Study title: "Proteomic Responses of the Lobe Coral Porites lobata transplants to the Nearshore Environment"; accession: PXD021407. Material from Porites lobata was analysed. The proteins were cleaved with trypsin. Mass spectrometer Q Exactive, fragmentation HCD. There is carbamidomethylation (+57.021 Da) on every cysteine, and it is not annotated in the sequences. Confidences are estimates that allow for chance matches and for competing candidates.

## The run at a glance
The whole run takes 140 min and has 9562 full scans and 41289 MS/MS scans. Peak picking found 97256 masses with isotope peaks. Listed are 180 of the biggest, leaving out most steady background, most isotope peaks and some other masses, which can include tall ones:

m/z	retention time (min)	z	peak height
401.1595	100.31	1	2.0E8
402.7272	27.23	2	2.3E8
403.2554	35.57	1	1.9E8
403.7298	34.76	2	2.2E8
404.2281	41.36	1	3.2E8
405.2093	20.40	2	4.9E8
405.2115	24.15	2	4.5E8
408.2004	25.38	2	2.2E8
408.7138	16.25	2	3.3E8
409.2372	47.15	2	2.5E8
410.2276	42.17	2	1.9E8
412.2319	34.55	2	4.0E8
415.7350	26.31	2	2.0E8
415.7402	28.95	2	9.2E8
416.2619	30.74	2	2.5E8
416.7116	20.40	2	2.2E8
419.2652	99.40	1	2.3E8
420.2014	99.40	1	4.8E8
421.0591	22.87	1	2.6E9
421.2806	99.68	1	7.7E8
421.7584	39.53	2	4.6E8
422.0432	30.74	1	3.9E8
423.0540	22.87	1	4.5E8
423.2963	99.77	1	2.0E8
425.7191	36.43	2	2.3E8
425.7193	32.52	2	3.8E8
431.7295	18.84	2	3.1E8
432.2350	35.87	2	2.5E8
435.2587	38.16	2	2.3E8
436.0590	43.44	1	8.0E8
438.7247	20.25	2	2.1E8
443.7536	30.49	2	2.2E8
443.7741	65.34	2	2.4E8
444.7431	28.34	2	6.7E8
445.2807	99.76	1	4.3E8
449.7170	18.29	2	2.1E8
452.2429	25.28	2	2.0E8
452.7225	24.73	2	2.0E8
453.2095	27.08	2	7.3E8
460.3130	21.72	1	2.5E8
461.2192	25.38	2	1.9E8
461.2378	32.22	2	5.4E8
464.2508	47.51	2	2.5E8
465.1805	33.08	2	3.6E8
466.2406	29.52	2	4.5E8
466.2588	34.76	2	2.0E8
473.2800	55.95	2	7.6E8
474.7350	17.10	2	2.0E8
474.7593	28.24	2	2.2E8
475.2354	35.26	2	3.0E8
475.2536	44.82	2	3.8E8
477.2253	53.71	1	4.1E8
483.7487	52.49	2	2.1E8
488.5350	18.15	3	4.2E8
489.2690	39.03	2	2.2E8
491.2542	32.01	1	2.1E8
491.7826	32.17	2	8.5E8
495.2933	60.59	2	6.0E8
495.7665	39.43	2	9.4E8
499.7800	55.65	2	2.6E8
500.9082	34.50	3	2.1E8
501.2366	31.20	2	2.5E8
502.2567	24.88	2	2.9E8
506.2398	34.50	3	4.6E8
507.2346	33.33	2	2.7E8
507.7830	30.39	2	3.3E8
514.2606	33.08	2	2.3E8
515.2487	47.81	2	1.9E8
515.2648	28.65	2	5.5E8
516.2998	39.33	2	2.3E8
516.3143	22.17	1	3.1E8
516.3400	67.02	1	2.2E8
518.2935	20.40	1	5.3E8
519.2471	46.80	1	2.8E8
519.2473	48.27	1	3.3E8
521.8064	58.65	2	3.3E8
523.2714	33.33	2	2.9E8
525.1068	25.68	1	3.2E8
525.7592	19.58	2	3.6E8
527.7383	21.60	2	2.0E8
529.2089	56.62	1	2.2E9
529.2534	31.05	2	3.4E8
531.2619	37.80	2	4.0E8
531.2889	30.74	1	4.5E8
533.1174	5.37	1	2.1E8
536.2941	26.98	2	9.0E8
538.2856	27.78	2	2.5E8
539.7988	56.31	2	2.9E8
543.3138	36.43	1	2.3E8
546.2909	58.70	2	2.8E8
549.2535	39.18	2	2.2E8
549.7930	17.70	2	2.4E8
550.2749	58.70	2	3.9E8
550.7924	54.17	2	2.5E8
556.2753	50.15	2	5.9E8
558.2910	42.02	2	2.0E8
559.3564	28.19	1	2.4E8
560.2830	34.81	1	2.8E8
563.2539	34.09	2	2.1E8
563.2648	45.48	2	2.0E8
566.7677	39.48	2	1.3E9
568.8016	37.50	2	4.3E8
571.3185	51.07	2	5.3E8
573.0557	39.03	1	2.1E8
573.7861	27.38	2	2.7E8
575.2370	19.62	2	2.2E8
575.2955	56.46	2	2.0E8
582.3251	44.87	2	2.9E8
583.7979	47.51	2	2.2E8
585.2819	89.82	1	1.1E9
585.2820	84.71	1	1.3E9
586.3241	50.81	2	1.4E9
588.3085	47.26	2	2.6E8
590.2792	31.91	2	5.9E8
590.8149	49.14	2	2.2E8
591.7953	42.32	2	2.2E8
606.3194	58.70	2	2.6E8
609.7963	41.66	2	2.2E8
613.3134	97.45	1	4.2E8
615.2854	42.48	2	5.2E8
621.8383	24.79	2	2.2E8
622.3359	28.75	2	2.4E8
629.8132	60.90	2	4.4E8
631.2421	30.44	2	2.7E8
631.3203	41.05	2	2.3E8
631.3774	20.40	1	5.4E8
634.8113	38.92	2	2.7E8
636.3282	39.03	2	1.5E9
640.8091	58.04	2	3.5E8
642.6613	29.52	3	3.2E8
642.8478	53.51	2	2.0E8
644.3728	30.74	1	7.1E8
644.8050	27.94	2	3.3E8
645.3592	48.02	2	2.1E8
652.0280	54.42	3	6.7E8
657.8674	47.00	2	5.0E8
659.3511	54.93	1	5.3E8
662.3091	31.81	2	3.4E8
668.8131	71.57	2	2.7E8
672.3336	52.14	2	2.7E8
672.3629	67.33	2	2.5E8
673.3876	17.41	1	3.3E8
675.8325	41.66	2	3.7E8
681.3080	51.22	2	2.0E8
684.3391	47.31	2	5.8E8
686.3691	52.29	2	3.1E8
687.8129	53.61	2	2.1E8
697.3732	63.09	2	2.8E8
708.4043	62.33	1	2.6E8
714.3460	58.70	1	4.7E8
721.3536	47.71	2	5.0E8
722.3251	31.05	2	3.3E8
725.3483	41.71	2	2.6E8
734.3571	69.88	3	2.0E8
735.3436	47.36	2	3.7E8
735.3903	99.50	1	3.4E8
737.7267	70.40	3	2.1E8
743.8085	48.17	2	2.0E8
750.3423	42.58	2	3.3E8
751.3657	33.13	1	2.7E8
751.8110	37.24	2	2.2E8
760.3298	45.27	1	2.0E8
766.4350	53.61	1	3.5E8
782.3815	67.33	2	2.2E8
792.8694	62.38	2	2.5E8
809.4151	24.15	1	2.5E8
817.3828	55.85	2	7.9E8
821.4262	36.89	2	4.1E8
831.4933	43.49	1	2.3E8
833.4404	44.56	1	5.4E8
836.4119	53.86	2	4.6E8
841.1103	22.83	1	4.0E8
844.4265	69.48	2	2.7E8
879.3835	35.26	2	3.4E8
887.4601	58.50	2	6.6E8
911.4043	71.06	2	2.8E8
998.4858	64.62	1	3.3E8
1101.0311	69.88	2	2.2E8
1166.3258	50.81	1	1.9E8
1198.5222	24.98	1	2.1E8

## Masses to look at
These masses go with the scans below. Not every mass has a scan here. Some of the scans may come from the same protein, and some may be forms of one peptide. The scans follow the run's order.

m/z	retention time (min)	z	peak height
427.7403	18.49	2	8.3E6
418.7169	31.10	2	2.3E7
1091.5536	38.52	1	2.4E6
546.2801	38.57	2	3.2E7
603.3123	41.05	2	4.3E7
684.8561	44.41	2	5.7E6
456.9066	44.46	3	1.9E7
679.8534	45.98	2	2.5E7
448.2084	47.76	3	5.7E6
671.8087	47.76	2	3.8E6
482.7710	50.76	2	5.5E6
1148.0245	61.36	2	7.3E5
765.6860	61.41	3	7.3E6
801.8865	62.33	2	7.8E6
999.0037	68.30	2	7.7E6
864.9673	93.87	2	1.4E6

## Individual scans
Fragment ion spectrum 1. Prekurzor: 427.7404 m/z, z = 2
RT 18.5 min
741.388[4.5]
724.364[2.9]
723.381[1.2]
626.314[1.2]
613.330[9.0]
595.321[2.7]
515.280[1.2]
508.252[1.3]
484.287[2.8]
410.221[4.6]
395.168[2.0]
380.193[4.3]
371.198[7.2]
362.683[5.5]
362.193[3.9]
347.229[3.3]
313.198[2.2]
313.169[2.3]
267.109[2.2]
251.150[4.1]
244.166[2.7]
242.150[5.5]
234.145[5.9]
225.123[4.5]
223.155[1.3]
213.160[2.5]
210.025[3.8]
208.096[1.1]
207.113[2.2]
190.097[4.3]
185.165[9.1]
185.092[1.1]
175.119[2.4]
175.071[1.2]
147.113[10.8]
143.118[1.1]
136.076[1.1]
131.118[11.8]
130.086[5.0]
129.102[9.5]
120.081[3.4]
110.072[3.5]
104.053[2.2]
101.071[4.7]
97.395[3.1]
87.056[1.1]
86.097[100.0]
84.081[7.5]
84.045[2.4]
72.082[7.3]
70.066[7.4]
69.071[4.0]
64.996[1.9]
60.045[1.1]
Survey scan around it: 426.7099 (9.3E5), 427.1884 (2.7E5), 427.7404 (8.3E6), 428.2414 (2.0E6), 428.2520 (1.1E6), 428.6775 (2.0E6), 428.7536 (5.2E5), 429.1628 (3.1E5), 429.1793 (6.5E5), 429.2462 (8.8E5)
Fragment annotation:
  147.11 y1 +K
  234.15 y2 +S
  347.23 y3 +L
  484.29 y4 +H
  613.33 y5 +E
  741.39 y6 +Q
  242.15 b2 +IQ
  508.25 b4 +EH
  129.10 y1-H2O
  130.09 y1-NH3
  595.32 y5-H2O
  723.38 y6-H2O
  724.36 y6-NH3
  362.19 y6-H2O^2+
  362.68 y6-NH3^2+
  225.12 b2-NH3
  223.16 internal HL-CO
  251.15 internal HL
  267.11 internal EH
  380.19 internal EHL
  395.17 internal QEH
  60.05 imm. S
  84.05 imm. E-H2O
  84.08 imm. K-NH3
  86.10 imm. L/I
  101.07 imm. Q
  110.07 imm. H
Call: IQEHLSK (99%)
From: Heat shock protein 70 (PLOB_00027169, A0ABN8NR40)

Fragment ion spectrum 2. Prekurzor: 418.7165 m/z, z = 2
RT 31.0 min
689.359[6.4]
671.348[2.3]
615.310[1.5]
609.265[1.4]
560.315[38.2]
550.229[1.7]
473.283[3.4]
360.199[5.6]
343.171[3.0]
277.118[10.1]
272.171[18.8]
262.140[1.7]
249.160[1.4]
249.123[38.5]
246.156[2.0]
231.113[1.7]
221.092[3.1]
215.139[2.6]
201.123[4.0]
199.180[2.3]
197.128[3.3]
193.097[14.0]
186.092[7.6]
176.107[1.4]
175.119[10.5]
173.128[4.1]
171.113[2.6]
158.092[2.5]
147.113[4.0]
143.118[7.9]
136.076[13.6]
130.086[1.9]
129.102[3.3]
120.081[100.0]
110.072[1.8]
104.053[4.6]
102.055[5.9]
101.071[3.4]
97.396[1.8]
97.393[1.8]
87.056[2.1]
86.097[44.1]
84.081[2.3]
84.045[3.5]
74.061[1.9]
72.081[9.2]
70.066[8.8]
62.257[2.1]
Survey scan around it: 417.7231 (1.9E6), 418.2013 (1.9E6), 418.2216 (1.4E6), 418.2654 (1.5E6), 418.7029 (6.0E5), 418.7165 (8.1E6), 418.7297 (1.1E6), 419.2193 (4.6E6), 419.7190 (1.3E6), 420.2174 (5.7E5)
Fragment annotation:
  175.12 y1 +R
  246.16 y2 +A
  360.20 y3 +N
  473.28 y4 +L
  560.32 y5 +S
  689.36 y6 +E
  277.12 b2 +FE
  158.09 y1-NH3
  343.17 y3-NH3
  671.35 y6-H2O
  249.12 a2
  173.13 internal SL-CO
  201.12 internal SL
  84.05 imm. E-H2O
  86.10 imm. L/I
  87.06 imm. N
  102.06 imm. E
  120.08 imm. F
Call: FESLNAR (99%)
From: Heat shock protein 70 (PLOB_00027169, A0ABN8NR40)

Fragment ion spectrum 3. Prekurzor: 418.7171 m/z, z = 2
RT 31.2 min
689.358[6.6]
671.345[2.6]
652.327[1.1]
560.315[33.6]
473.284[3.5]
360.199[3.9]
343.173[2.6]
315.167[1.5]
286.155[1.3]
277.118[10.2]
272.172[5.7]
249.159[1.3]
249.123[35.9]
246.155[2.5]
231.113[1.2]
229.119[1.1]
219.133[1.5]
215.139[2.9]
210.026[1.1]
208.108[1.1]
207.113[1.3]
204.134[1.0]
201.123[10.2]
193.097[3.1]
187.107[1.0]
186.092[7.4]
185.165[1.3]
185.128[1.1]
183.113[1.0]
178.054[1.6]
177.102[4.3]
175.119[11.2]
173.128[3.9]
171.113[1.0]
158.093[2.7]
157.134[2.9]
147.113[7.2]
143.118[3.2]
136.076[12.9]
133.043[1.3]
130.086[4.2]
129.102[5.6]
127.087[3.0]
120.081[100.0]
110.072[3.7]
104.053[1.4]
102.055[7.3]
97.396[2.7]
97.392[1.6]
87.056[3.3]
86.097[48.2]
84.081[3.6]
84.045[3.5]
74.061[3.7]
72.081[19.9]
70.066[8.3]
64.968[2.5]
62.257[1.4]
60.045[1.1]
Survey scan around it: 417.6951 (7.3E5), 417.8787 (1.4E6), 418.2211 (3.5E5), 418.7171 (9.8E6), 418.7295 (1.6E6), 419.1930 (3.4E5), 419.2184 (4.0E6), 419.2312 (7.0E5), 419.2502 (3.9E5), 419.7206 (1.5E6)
Same precursor as scan 2 and at about the same time. The peaks in common include scan 2's b2, y1, y2, y3, y4, y5 and y6.
Fragment annotation:
  175.12 y1 +R
  246.16 y2 +A
  360.20 y3 +N
  473.28 y4 +L
  560.32 y5 +S
  689.36 y6 +E
  277.12 b2 +FE
  158.09 y1-NH3
  343.17 y3-NH3
  671.35 y6-H2O
  249.12 a2
  173.13 internal SL-CO
  183.11 internal SL-H2O
  201.12 internal SL
  315.17 internal SLN
  60.05 imm. S
  84.05 imm. E-H2O
  86.10 imm. L/I
  87.06 imm. N
  102.06 imm. E
  120.08 imm. F
Call: FESLNAR (99%)
From: Heat shock protein 70 (PLOB_00027169, A0ABN8NR40)

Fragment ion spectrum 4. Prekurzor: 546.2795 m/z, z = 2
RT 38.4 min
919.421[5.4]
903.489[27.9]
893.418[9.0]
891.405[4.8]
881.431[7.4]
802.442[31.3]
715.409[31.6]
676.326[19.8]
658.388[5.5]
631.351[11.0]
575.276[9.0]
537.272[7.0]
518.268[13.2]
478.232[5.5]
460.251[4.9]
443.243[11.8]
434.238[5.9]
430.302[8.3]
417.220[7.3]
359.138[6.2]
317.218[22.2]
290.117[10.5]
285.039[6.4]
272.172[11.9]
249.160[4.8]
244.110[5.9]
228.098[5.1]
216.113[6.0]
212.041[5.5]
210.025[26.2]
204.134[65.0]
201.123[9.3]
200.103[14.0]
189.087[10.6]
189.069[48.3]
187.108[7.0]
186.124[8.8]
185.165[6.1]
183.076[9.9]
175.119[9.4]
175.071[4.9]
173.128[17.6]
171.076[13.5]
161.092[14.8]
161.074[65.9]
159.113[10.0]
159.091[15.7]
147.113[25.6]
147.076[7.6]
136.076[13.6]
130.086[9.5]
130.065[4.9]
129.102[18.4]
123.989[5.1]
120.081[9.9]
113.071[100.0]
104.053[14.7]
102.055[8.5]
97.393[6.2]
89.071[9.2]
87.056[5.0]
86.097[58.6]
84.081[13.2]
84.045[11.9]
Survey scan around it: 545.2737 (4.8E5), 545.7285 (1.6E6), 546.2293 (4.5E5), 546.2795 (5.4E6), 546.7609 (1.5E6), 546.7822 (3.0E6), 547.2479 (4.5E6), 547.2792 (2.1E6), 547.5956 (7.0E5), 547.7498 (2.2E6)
Fragment annotation:
  147.11 y1 +K
  204.13 y2 +G
  317.22 y3 +L
  430.30 y4 +L
  658.39 y6 +NN
  715.41 y7 +G
  802.44 y8 +S
  903.49 y9 +T
  189.07 b2 +GM
  290.12 b3 +T
  129.10 y1-H2O
  130.09 y1-NH3
  186.12 y2-H2O
  187.11 y2-NH3
  443.24 y9-H2O^2+
  359.14 b4-H2O
  161.07 a2
  537.27 prec-H2O^2+
  161.09 internal TS-CO
  171.08 internal TS-H2O
  189.09 internal TS
  84.08 imm. K-NH3
  86.10 imm. L/I
  87.06 imm. N
  104.05 imm. M
Call: GMTSGNNLLGK (99%)
From: Heat shock protein 70 (PLOB_00027169, A0ABN8NR40)
Another precursor seems to contribute: SSGWTDVEGR, 2+, precursor 547.25. Ions: b2 175.07, y1 175.12, y4 460.25, y5 575.28, y6 676.33, y8 919.42

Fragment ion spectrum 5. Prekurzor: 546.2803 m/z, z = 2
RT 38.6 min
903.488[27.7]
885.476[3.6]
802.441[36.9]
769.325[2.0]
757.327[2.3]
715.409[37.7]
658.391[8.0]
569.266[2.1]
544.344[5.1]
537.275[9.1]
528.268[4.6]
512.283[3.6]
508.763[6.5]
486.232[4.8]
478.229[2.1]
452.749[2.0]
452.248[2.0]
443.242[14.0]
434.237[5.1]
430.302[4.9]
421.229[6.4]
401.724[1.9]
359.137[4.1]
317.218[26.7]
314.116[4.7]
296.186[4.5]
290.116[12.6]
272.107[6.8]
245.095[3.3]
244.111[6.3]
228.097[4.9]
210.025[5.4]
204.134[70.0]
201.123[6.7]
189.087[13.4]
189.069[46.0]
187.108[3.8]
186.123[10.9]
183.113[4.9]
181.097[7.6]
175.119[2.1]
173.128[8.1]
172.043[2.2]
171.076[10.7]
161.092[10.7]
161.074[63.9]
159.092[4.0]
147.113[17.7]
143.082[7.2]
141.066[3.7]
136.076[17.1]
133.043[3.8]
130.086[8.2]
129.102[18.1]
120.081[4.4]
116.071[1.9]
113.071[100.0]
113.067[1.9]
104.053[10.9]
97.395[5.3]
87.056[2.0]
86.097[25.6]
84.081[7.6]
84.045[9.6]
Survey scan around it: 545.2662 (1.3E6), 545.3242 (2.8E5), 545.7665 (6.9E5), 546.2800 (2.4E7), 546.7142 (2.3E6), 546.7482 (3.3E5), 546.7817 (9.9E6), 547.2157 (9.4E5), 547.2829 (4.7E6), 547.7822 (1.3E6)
The same precursor as scan 4 and at about the same time. The peaks in common include scan 4's y1, y2, y3, y4, y6, y7, y8 and y9.
Fragment annotation:
  147.11 y1 +K
  204.13 y2 +G
  317.22 y3 +L
  430.30 y4 +L
  544.34 y5 +N
  658.39 y6 +N
  715.41 y7 +G
  802.44 y8 +S
  401.72 y8^2+
  903.49 y9 +T
  452.25 y9^2+
  189.07 b2 +GM
  290.12 b3 +T
  129.10 y1-H2O
  130.09 y1-NH3
  186.12 y2-H2O
  187.11 y2-NH3
  885.48 y9-H2O
  443.24 y9-H2O^2+
  508.76 y10-H2O^2+
  272.11 b3-H2O
  359.14 b4-H2O
  757.33 b8-H2O
  161.07 a2
  537.28 prec-H2O^2+
  161.09 internal TS-CO
  171.08 internal TS-H2O
  189.09 internal TS
  84.08 imm. K-NH3
  86.10 imm. L/I
  87.06 imm. N
  104.05 imm. M
  452.75 y9^2+ M+1
Call: GMTSGNNLLGK (99%)
From: Heat shock protein 70 (PLOB_00027169, A0ABN8NR40)

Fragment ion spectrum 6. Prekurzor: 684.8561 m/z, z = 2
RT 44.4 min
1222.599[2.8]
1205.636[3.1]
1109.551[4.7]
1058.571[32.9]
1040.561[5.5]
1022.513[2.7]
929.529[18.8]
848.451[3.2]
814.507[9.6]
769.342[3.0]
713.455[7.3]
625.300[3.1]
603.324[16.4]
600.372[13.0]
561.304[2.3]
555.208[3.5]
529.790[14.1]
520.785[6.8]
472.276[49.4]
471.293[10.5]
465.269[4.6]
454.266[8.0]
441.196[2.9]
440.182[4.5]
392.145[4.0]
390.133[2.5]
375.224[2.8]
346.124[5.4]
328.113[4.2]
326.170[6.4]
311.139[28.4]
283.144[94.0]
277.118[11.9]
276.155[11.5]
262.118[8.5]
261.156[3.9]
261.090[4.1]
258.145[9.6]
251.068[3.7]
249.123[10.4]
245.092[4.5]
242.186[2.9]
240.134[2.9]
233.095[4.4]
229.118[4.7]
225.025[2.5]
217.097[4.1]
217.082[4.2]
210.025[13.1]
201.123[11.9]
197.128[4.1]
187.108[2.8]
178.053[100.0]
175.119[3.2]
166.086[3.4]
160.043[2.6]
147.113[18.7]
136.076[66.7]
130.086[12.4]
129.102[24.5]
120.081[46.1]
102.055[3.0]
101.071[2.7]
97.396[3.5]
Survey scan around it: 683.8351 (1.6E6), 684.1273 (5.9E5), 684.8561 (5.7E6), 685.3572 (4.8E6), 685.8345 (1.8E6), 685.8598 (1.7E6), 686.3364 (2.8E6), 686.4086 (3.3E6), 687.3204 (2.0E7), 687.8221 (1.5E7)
Fragment annotation:
  147.11 y1 +K
  276.16 y2 +E
  375.22 y3 +V
  472.28 y4 +P
  600.37 y5 +K
  713.46 y6 +L
  814.51 y7 +T
  929.53 y8 +D
  465.27 y8^2+
  1058.57 y9 +E
  529.79 y9^2+
  1205.64 y10 +F
  603.32 y10^2+
  311.14 b2 +YF
  440.18 b3 +E
  555.21 b4 +D
  769.34 b6 +TL
  1222.60 b10
  129.10 y1-H2O
  130.09 y1-NH3
  258.15 y2-H2O
  454.27 y4-H2O
  1040.56 y9-H2O
  520.79 y9-H2O^2+
  283.14 a2
  197.13 internal PV
  201.12 internal VE-CO
  217.08 internal DT
  229.12 internal VE
  242.19 internal LK
  249.12 internal FE-CO
  277.12 internal FE
  326.17 internal PVE
  328.11 internal EDT-H2O
  346.12 internal EDT
  392.15 internal FED
  102.06 imm. E
  120.08 imm. F
  136.08 imm. Y
Call: YFEDTLKPVEK (99%)
From: Heat shock protein 70 (PLOB_00027169, A0ABN8NR40)

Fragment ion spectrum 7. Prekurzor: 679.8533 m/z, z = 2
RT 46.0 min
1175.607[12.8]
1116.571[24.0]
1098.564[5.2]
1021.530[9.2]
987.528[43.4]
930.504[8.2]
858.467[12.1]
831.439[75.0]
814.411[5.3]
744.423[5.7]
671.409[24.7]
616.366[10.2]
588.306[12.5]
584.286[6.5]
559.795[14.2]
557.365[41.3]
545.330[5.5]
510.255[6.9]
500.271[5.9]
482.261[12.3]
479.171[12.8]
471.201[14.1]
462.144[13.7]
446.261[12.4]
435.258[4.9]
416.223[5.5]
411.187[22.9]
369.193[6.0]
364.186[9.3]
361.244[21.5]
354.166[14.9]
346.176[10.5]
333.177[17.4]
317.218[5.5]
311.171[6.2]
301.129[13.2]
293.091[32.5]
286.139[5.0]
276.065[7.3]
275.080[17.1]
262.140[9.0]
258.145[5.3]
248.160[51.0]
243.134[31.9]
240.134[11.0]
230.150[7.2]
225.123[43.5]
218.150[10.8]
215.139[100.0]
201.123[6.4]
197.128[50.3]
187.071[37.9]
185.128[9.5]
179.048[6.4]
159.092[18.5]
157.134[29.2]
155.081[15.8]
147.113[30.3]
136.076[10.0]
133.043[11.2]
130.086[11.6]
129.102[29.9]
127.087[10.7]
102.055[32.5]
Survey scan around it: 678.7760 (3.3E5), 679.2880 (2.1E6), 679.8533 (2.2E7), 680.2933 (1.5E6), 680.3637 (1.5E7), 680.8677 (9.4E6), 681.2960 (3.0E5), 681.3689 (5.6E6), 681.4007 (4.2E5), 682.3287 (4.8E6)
Fragment annotation:
  147.11 y1 +K
  248.16 y2 +T
  361.24 y3 +I
  557.37 y5 +PV
  671.41 y6 +N
  831.44 y7 +C
  416.22 y7^2+
  930.50 y8 +V
  987.53 y9 +G
  1116.57 y10 +E
  243.13 b2 +EL
  129.10 y1-H2O
  130.09 y1-NH3
  230.15 y2-H2O
  814.41 y7-NH3
  1098.56 y10-H2O
  225.12 b2-H2O
  354.17 b3-H2O
  411.19 b4-H2O
  510.26 b5-H2O
  102.06 a1
  215.14 a2
  187.07 internal EG
  197.13 internal PV
  275.08 internal CN
  286.14 internal EGV
  311.17 internal NPV
  471.20 internal VCNP
  133.04 imm. C(cam)
Call: ELEGVCNPVITK (99%)
From: Heat shock protein 70 (PLOB_00027169, A0ABN8NR40)
Another precursor seems to contribute: AIGPYNQAVIADK, 2+, precursor 680.37. Ions: b2 185.13, y2 262.14, y3 333.18, y4 446.26, y5 545.33, y6 616.37, y7 744.42, y8 858.47, y9 1021.53, y11 1175.61

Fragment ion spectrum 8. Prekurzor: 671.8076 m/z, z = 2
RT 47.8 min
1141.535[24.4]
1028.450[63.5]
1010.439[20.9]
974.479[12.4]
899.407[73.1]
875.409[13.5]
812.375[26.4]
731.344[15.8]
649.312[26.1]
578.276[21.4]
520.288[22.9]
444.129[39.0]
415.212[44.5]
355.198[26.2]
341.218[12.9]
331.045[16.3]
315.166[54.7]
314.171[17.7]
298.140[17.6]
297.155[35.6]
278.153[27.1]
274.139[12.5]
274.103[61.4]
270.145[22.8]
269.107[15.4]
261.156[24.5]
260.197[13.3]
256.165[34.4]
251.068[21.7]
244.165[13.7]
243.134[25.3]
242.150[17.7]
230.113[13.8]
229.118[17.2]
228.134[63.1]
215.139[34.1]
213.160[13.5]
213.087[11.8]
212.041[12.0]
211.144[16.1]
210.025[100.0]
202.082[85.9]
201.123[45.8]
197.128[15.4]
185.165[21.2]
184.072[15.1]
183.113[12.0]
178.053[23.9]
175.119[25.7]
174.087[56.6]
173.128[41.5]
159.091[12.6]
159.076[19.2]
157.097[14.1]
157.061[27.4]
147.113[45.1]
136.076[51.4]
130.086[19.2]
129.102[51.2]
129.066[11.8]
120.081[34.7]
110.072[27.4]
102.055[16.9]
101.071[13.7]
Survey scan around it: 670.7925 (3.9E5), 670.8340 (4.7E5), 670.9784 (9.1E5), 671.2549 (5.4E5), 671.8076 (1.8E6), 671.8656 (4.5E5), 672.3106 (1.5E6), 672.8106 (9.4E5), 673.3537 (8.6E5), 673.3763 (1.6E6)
Fragment annotation:
  147.11 y1 +K
  278.15 y2 +M
  415.21 y3 +H
  578.28 y4 +Y
  649.31 y5 +A
  812.38 y6 +Y
  899.41 y7 +S
  1028.45 y8 +E
  1141.54 y9 +L
  202.08 b2 +NS
  315.17 b3 +L
  129.10 y1-H2O
  130.09 y1-NH3
  1010.44 y8-H2O
  184.07 b2-H2O
  297.16 b3-H2O
  298.14 b3-NH3
  174.09 a2
  102.06 imm. E
  110.07 imm. H
  136.08 imm. Y
Call: NSLESYAYHMK (99%)
From: Heat shock protein 70 (PLOB_00027169, A0ABN8NR40)

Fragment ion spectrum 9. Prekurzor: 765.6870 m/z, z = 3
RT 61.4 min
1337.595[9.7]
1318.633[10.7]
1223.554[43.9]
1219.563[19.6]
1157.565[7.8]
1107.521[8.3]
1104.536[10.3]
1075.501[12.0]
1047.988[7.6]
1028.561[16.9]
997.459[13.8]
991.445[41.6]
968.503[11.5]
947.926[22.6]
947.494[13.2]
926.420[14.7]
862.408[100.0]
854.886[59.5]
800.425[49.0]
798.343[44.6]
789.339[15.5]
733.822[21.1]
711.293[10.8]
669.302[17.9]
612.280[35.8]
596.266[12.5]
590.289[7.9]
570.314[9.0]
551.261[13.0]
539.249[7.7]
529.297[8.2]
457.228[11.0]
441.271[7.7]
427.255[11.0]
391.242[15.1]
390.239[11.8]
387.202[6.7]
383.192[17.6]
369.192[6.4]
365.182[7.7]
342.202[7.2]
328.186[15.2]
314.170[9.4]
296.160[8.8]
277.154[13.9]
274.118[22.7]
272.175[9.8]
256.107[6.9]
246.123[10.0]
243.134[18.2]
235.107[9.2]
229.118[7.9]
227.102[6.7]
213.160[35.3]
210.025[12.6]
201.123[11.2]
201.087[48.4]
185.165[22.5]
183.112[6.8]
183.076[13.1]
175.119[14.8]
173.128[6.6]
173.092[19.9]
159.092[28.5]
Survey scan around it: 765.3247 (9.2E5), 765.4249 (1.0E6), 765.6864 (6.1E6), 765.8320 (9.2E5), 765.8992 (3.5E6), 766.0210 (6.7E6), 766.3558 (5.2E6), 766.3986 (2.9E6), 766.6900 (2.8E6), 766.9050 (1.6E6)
Fragment annotation:
  175.12 y1 +R
  596.27 y4 +EYE
  711.29 y5 +D
  926.42 y7 +SK
  997.46 y8 +A
  1223.55 y10 +PE
  612.28 y10^2+
  1337.60 y11 +N
  669.30 y11^2+
  733.82 y12^2+ +E
  798.34 y13^2+ +E
  854.89 y14^2+ +L
  947.93 y15^2+ +W
  991.45 y16^2+ +S
  1047.99 y17^2+ +L
  201.09 b2 +EA
  314.17 b3 +L
  789.34 y13-H2O^2+
  183.08 b2-H2O
  296.16 b3-H2O
  383.19 b4-H2O
  173.09 a2
  173.13 internal LS-CO
  183.11 internal LS-H2O
  201.12 internal LS
  227.10 internal PE
  243.13 internal LE
  246.12 internal SW-CO
  256.11 internal SW-H2O
  274.12 internal SW
  369.19 internal LSW-H2O
  387.20 internal LSW
  159.09 imm. W
Call: EALSWLEENPEASKDEYER (99%)
From: Heat shock protein 70 (PLOB_00027169, A0ABN8NR40)

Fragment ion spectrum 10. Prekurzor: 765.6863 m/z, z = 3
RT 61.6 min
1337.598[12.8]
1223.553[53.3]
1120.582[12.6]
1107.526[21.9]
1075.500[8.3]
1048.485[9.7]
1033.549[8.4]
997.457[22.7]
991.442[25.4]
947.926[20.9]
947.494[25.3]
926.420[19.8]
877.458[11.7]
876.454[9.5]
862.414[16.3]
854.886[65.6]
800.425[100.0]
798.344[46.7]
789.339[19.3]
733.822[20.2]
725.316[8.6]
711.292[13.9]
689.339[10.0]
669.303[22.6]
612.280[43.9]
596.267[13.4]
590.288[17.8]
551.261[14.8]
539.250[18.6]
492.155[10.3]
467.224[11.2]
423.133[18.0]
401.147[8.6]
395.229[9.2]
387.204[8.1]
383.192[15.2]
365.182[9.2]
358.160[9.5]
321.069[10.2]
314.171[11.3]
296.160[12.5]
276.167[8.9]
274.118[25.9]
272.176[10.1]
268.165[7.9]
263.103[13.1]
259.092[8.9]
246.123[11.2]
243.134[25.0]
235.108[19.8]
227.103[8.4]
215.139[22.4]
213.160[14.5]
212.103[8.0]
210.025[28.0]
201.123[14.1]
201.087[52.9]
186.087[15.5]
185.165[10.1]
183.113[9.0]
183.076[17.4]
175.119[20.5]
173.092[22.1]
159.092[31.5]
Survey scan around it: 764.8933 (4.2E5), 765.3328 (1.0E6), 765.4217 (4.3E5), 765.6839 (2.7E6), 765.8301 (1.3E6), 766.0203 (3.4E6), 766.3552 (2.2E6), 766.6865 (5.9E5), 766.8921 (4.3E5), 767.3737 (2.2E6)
The same precursor as scan 9 and at about the same time. The peaks in common include that scan's y10^2+, y11, y11^2+, y12^2+, y13^2+, y14^2+, y15^2+ and y16^2+.
Fragment annotation:
  175.12 y1 +R
  467.22 y3 +YE
  596.27 y4 +E
  711.29 y5 +D
  926.42 y7 +SK
  997.46 y8 +A
  1223.55 y10 +PE
  612.28 y10^2+
  1337.60 y11 +N
  669.30 y11^2+
  733.82 y12^2+ +E
  798.34 y13^2+ +E
  854.89 y14^2+ +L
  947.93 y15^2+ +W
  991.44 y16^2+ +S
  201.09 b2 +EA
  314.17 b3 +L
  725.32 y12-NH3^2+
  789.34 y13-H2O^2+
  183.08 b2-H2O
  296.16 b3-H2O
  383.19 b4-H2O
  173.09 a2
  183.11 internal LS-H2O
  201.12 internal LS
  212.10 internal NP
  215.14 internal LE-CO
  227.10 internal PE
  243.13 internal LE
  246.12 internal SW-CO
  259.09 internal EE
  274.12 internal SW
  387.20 internal LSW
  159.09 imm. W
Call: EALSWLEENPEASKDEYER (99%)
From: Heat shock protein 70 (PLOB_00027169, A0ABN8NR40)

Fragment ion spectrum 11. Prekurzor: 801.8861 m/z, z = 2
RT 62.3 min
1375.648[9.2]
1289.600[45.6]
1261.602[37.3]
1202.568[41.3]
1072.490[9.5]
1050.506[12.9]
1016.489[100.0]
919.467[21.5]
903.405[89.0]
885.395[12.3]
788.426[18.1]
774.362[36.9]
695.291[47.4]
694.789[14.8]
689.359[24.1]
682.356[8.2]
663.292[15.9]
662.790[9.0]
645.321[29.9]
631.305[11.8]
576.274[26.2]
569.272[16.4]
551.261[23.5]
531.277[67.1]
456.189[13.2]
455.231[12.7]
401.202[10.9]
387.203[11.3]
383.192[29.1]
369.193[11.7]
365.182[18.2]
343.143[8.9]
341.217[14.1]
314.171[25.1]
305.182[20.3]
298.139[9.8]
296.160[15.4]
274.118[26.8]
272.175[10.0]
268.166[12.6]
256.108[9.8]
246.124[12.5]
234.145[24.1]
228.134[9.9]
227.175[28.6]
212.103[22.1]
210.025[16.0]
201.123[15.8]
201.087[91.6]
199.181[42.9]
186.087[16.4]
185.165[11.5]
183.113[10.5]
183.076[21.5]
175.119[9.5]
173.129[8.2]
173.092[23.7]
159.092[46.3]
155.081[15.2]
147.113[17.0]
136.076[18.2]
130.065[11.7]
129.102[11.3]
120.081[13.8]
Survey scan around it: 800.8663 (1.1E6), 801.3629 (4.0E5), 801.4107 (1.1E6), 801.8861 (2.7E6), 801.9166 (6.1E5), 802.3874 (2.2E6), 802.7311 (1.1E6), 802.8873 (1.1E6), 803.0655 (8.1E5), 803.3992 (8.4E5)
Against scan 10, this peptide measures about 692.28 Da lighter. The peaks in common include scan 10's b2 and b3. Moved by the same mass: scan 10's y7 to 234.15 (y2 here), y8 to 305.18 (y3 here), y10 to 531.28 (y5 here), y11 to 645.32 (y6 here).
Fragment annotation:
  147.11 y1 +K
  234.15 y2 +S
  305.18 y3 +A
  531.28 y5 +PE
  645.32 y6 +N
  774.36 y7 +E
  903.41 y8 +E
  1016.49 y9 +L
  1202.57 y10 +W
  1289.60 y11 +S
  201.09 b2 +EA
  314.17 b3 +L
  401.20 b4 +S
  1072.49 b9
  129.10 y1-H2O
  885.40 y8-H2O
  183.08 b2-H2O
  296.16 b3-H2O
  383.19 b4-H2O
  569.27 b5-H2O
  682.36 b6-H2O
  173.09 a2
  173.13 internal LS-CO
  183.11 internal LS-H2O
  201.12 internal LS
  212.10 internal NP
  246.12 internal SW-CO
  256.11 internal SW-H2O
  274.12 internal SW
  298.14 internal PEA
  369.19 internal LSW-H2O
  387.20 internal LSW
  159.09 imm. W
Call: EALSWLEENPEASK (99%)
From: Heat shock protein 70 (PLOB_00027169, A0ABN8NR40)

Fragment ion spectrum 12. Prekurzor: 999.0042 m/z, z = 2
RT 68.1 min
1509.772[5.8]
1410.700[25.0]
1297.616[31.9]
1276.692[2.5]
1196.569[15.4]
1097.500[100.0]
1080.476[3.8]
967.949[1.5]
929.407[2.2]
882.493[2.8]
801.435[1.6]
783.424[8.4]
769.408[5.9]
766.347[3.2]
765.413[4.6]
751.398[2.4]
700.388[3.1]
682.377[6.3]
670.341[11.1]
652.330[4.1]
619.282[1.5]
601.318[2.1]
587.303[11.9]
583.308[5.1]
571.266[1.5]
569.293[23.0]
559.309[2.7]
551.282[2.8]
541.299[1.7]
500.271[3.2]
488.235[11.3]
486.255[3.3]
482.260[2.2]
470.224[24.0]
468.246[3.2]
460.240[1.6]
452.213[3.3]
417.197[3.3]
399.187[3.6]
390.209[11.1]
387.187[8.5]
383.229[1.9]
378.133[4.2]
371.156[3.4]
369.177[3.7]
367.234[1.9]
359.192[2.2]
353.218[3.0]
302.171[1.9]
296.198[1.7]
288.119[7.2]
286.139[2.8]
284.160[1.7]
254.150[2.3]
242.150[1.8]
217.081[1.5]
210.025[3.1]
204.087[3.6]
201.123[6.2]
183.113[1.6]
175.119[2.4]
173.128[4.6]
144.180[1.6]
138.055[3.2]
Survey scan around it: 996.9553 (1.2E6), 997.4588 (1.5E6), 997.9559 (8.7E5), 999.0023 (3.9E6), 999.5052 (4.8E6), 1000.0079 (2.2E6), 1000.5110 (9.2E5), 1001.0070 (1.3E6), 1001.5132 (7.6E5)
Fragment annotation: no ion series assigned
Call: unassigned

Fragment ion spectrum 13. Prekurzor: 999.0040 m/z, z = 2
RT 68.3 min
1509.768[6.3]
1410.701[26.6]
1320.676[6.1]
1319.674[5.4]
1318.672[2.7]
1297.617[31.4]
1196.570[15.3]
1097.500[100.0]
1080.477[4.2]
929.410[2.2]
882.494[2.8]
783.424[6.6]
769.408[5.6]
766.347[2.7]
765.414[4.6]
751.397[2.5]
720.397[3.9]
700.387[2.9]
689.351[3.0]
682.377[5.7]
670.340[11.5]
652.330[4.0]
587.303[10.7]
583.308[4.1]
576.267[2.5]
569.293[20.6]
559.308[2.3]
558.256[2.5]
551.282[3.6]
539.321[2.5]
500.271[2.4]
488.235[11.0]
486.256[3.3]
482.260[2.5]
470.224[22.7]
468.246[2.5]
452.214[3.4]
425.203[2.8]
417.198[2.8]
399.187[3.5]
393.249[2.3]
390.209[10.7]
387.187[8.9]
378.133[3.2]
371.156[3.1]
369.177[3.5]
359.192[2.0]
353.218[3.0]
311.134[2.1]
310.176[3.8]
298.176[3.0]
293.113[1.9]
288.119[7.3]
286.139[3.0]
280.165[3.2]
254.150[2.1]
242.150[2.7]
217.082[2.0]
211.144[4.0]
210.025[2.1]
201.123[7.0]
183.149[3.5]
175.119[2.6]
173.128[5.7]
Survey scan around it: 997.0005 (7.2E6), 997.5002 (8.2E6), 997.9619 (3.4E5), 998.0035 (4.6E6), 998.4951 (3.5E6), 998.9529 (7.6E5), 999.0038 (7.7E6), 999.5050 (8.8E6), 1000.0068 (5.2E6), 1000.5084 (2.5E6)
Fragment annotation: no ion series assigned
Call: none found

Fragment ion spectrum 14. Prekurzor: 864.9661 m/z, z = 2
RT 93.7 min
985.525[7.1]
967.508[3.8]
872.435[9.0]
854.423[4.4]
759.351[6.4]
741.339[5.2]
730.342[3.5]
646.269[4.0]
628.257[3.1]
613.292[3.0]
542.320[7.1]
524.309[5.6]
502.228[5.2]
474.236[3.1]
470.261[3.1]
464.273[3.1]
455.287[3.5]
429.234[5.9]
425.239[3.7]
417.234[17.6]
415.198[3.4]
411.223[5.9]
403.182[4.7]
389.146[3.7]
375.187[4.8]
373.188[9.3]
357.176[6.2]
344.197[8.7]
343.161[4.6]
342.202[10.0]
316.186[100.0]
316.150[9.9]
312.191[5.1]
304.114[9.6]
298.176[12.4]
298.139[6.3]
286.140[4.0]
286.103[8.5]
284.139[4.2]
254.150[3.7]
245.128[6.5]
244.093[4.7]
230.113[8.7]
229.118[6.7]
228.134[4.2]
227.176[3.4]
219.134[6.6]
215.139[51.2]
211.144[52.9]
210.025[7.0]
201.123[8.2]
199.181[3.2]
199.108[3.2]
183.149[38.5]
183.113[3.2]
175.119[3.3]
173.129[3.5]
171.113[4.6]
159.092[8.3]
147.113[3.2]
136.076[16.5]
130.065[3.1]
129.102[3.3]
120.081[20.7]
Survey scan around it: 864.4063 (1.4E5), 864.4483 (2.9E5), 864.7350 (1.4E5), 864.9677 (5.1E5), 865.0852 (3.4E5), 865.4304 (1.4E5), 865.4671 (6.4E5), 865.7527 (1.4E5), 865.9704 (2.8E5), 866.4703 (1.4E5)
Fragment annotation:
  219.13 y2 +LS
  316.19 y3 +P
  417.23 y4 +T
  304.11 b3 +SSE
  403.18 b4 +V
  646.27 b6 +QD
  759.35 b7 +L
  872.44 b8 +L
  985.53 b9 +L
  201.12 y2-H2O
  298.18 y3-H2O
  286.10 b3-H2O
  628.26 b6-H2O
  741.34 b7-H2O
  854.42 b8-H2O
  967.51 b9-H2O
  375.19 a4
  298.14 internal SEV-H2O
  312.19 internal TPL
  316.15 internal SEV
  342.20 internal DLL
  343.16 internal VQD
  357.18 internal EVQ
  429.23 internal LDVT
  455.29 internal DLLL
  470.26 internal QDLL
Call: SSEVQDLLLLDVTPLS (99%)
From: Heat shock protein 70 (PLOB_00027169, A0ABN8NR40)

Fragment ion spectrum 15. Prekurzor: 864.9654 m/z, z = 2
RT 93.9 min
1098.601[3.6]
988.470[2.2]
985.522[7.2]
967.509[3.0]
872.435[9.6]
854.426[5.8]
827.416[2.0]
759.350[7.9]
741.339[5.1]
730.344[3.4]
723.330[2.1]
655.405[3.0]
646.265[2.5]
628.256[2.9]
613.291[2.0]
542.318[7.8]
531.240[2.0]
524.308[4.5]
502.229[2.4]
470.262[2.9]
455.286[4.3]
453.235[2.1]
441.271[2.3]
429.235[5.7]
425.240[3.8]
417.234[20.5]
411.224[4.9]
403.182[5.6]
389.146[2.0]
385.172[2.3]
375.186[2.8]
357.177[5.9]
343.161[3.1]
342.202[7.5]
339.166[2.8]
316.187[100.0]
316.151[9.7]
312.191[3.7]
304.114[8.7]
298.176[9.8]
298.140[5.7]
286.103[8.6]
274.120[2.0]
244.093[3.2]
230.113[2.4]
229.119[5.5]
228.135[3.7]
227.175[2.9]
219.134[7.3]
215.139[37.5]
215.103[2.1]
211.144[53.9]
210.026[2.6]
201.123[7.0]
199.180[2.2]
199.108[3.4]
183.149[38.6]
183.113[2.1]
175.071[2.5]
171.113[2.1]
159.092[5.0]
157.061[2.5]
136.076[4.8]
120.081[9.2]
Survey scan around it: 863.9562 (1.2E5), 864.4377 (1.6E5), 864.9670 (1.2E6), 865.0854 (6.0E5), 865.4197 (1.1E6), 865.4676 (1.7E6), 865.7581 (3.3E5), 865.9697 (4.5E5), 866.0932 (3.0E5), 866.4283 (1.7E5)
The same precursor as scan 14 and at about the same time. The peaks in common include scan 14's b4, b6, b7, b8, b9, y2, y3 and y4.
Fragment annotation:
  219.13 y2 +LS
  316.19 y3 +P
  417.23 y4 +T
  175.07 b2 +SS
  304.11 b3 +E
  403.18 b4 +V
  531.24 b5 +Q
  646.27 b6 +D
  759.35 b7 +L
  872.44 b8 +L
  985.52 b9 +L
  1098.60 b10 +L
  201.12 y2-H2O
  298.18 y3-H2O
  157.06 b2-H2O
  286.10 b3-H2O
  385.17 b4-H2O
  628.26 b6-H2O
  741.34 b7-H2O
  854.43 b8-H2O
  967.51 b9-H2O
  375.19 a4
  171.11 internal TP-CO
  183.15 internal PL-CO
  199.11 internal TP
  199.18 internal LL-CO
  211.14 internal PL
  215.10 internal DV
  227.18 internal LL
  228.14 internal VQ
  229.12 internal EV
  244.09 internal QD
  298.14 internal SEV-H2O
  312.19 internal TPL
  316.15 internal SEV
  339.17 internal EVQ-H2O
  342.20 internal DLL
  343.16 internal VQD
  357.18 internal EVQ
  429.24 internal LDVT
  441.27 internal LLDV
  455.29 internal DLLL
  470.26 internal QDLL
Call: SSEVQDLLLLDVTPLS (99%)
From: Heat shock protein 70 (PLOB_00027169, A0ABN8NR40)

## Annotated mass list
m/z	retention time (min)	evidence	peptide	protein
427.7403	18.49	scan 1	IQEHLSK	Heat shock protein 70 (A0ABN8NR40)
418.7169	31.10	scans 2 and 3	FESLNAR	Heat shock protein 70 (A0ABN8NR40)
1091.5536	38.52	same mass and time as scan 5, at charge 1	GMTSGNNLLGK	Heat shock protein 70 (A0ABN8NR40)
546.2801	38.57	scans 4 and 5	GMTSGNNLLGK	Heat shock protein 70 (A0ABN8NR40)
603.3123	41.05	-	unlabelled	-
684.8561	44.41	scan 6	YFEDTLKPVEK	Heat shock protein 70 (A0ABN8NR40)
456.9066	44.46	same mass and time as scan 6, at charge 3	YFEDTLKPVEK	Heat shock protein 70 (A0ABN8NR40)
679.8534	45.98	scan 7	ELEGVCNPVITK	Heat shock protein 70 (A0ABN8NR40)
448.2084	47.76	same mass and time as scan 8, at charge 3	NSLESYAYHMK	Heat shock protein 70 (A0ABN8NR40)
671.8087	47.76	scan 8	NSLESYAYHMK	Heat shock protein 70 (A0ABN8NR40)
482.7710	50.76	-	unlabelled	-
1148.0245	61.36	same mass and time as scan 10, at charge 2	EALSWLEENPEASKDEYER	Heat shock protein 70 (A0ABN8NR40)
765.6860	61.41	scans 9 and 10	EALSWLEENPEASKDEYER	Heat shock protein 70 (A0ABN8NR40)
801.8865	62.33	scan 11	EALSWLEENPEASK	Heat shock protein 70 (A0ABN8NR40)
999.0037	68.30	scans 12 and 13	unlabelled	-
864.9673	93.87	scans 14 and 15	SSEVQDLLLLDVTPLS	Heat shock protein 70 (A0ABN8NR40)

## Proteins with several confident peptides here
- Scans 1, 2, 3, 4, 5, 6, 7, 8, 9, 10, 11, 14 and 15: 9 peptides of Heat shock protein 70 (PLOB_00027169, A0ABN8NR40). These scans cover residues 302-319, 346-352, 385-400, 448-458, 540-550, 576-594 and 598-609 of its 647 residues.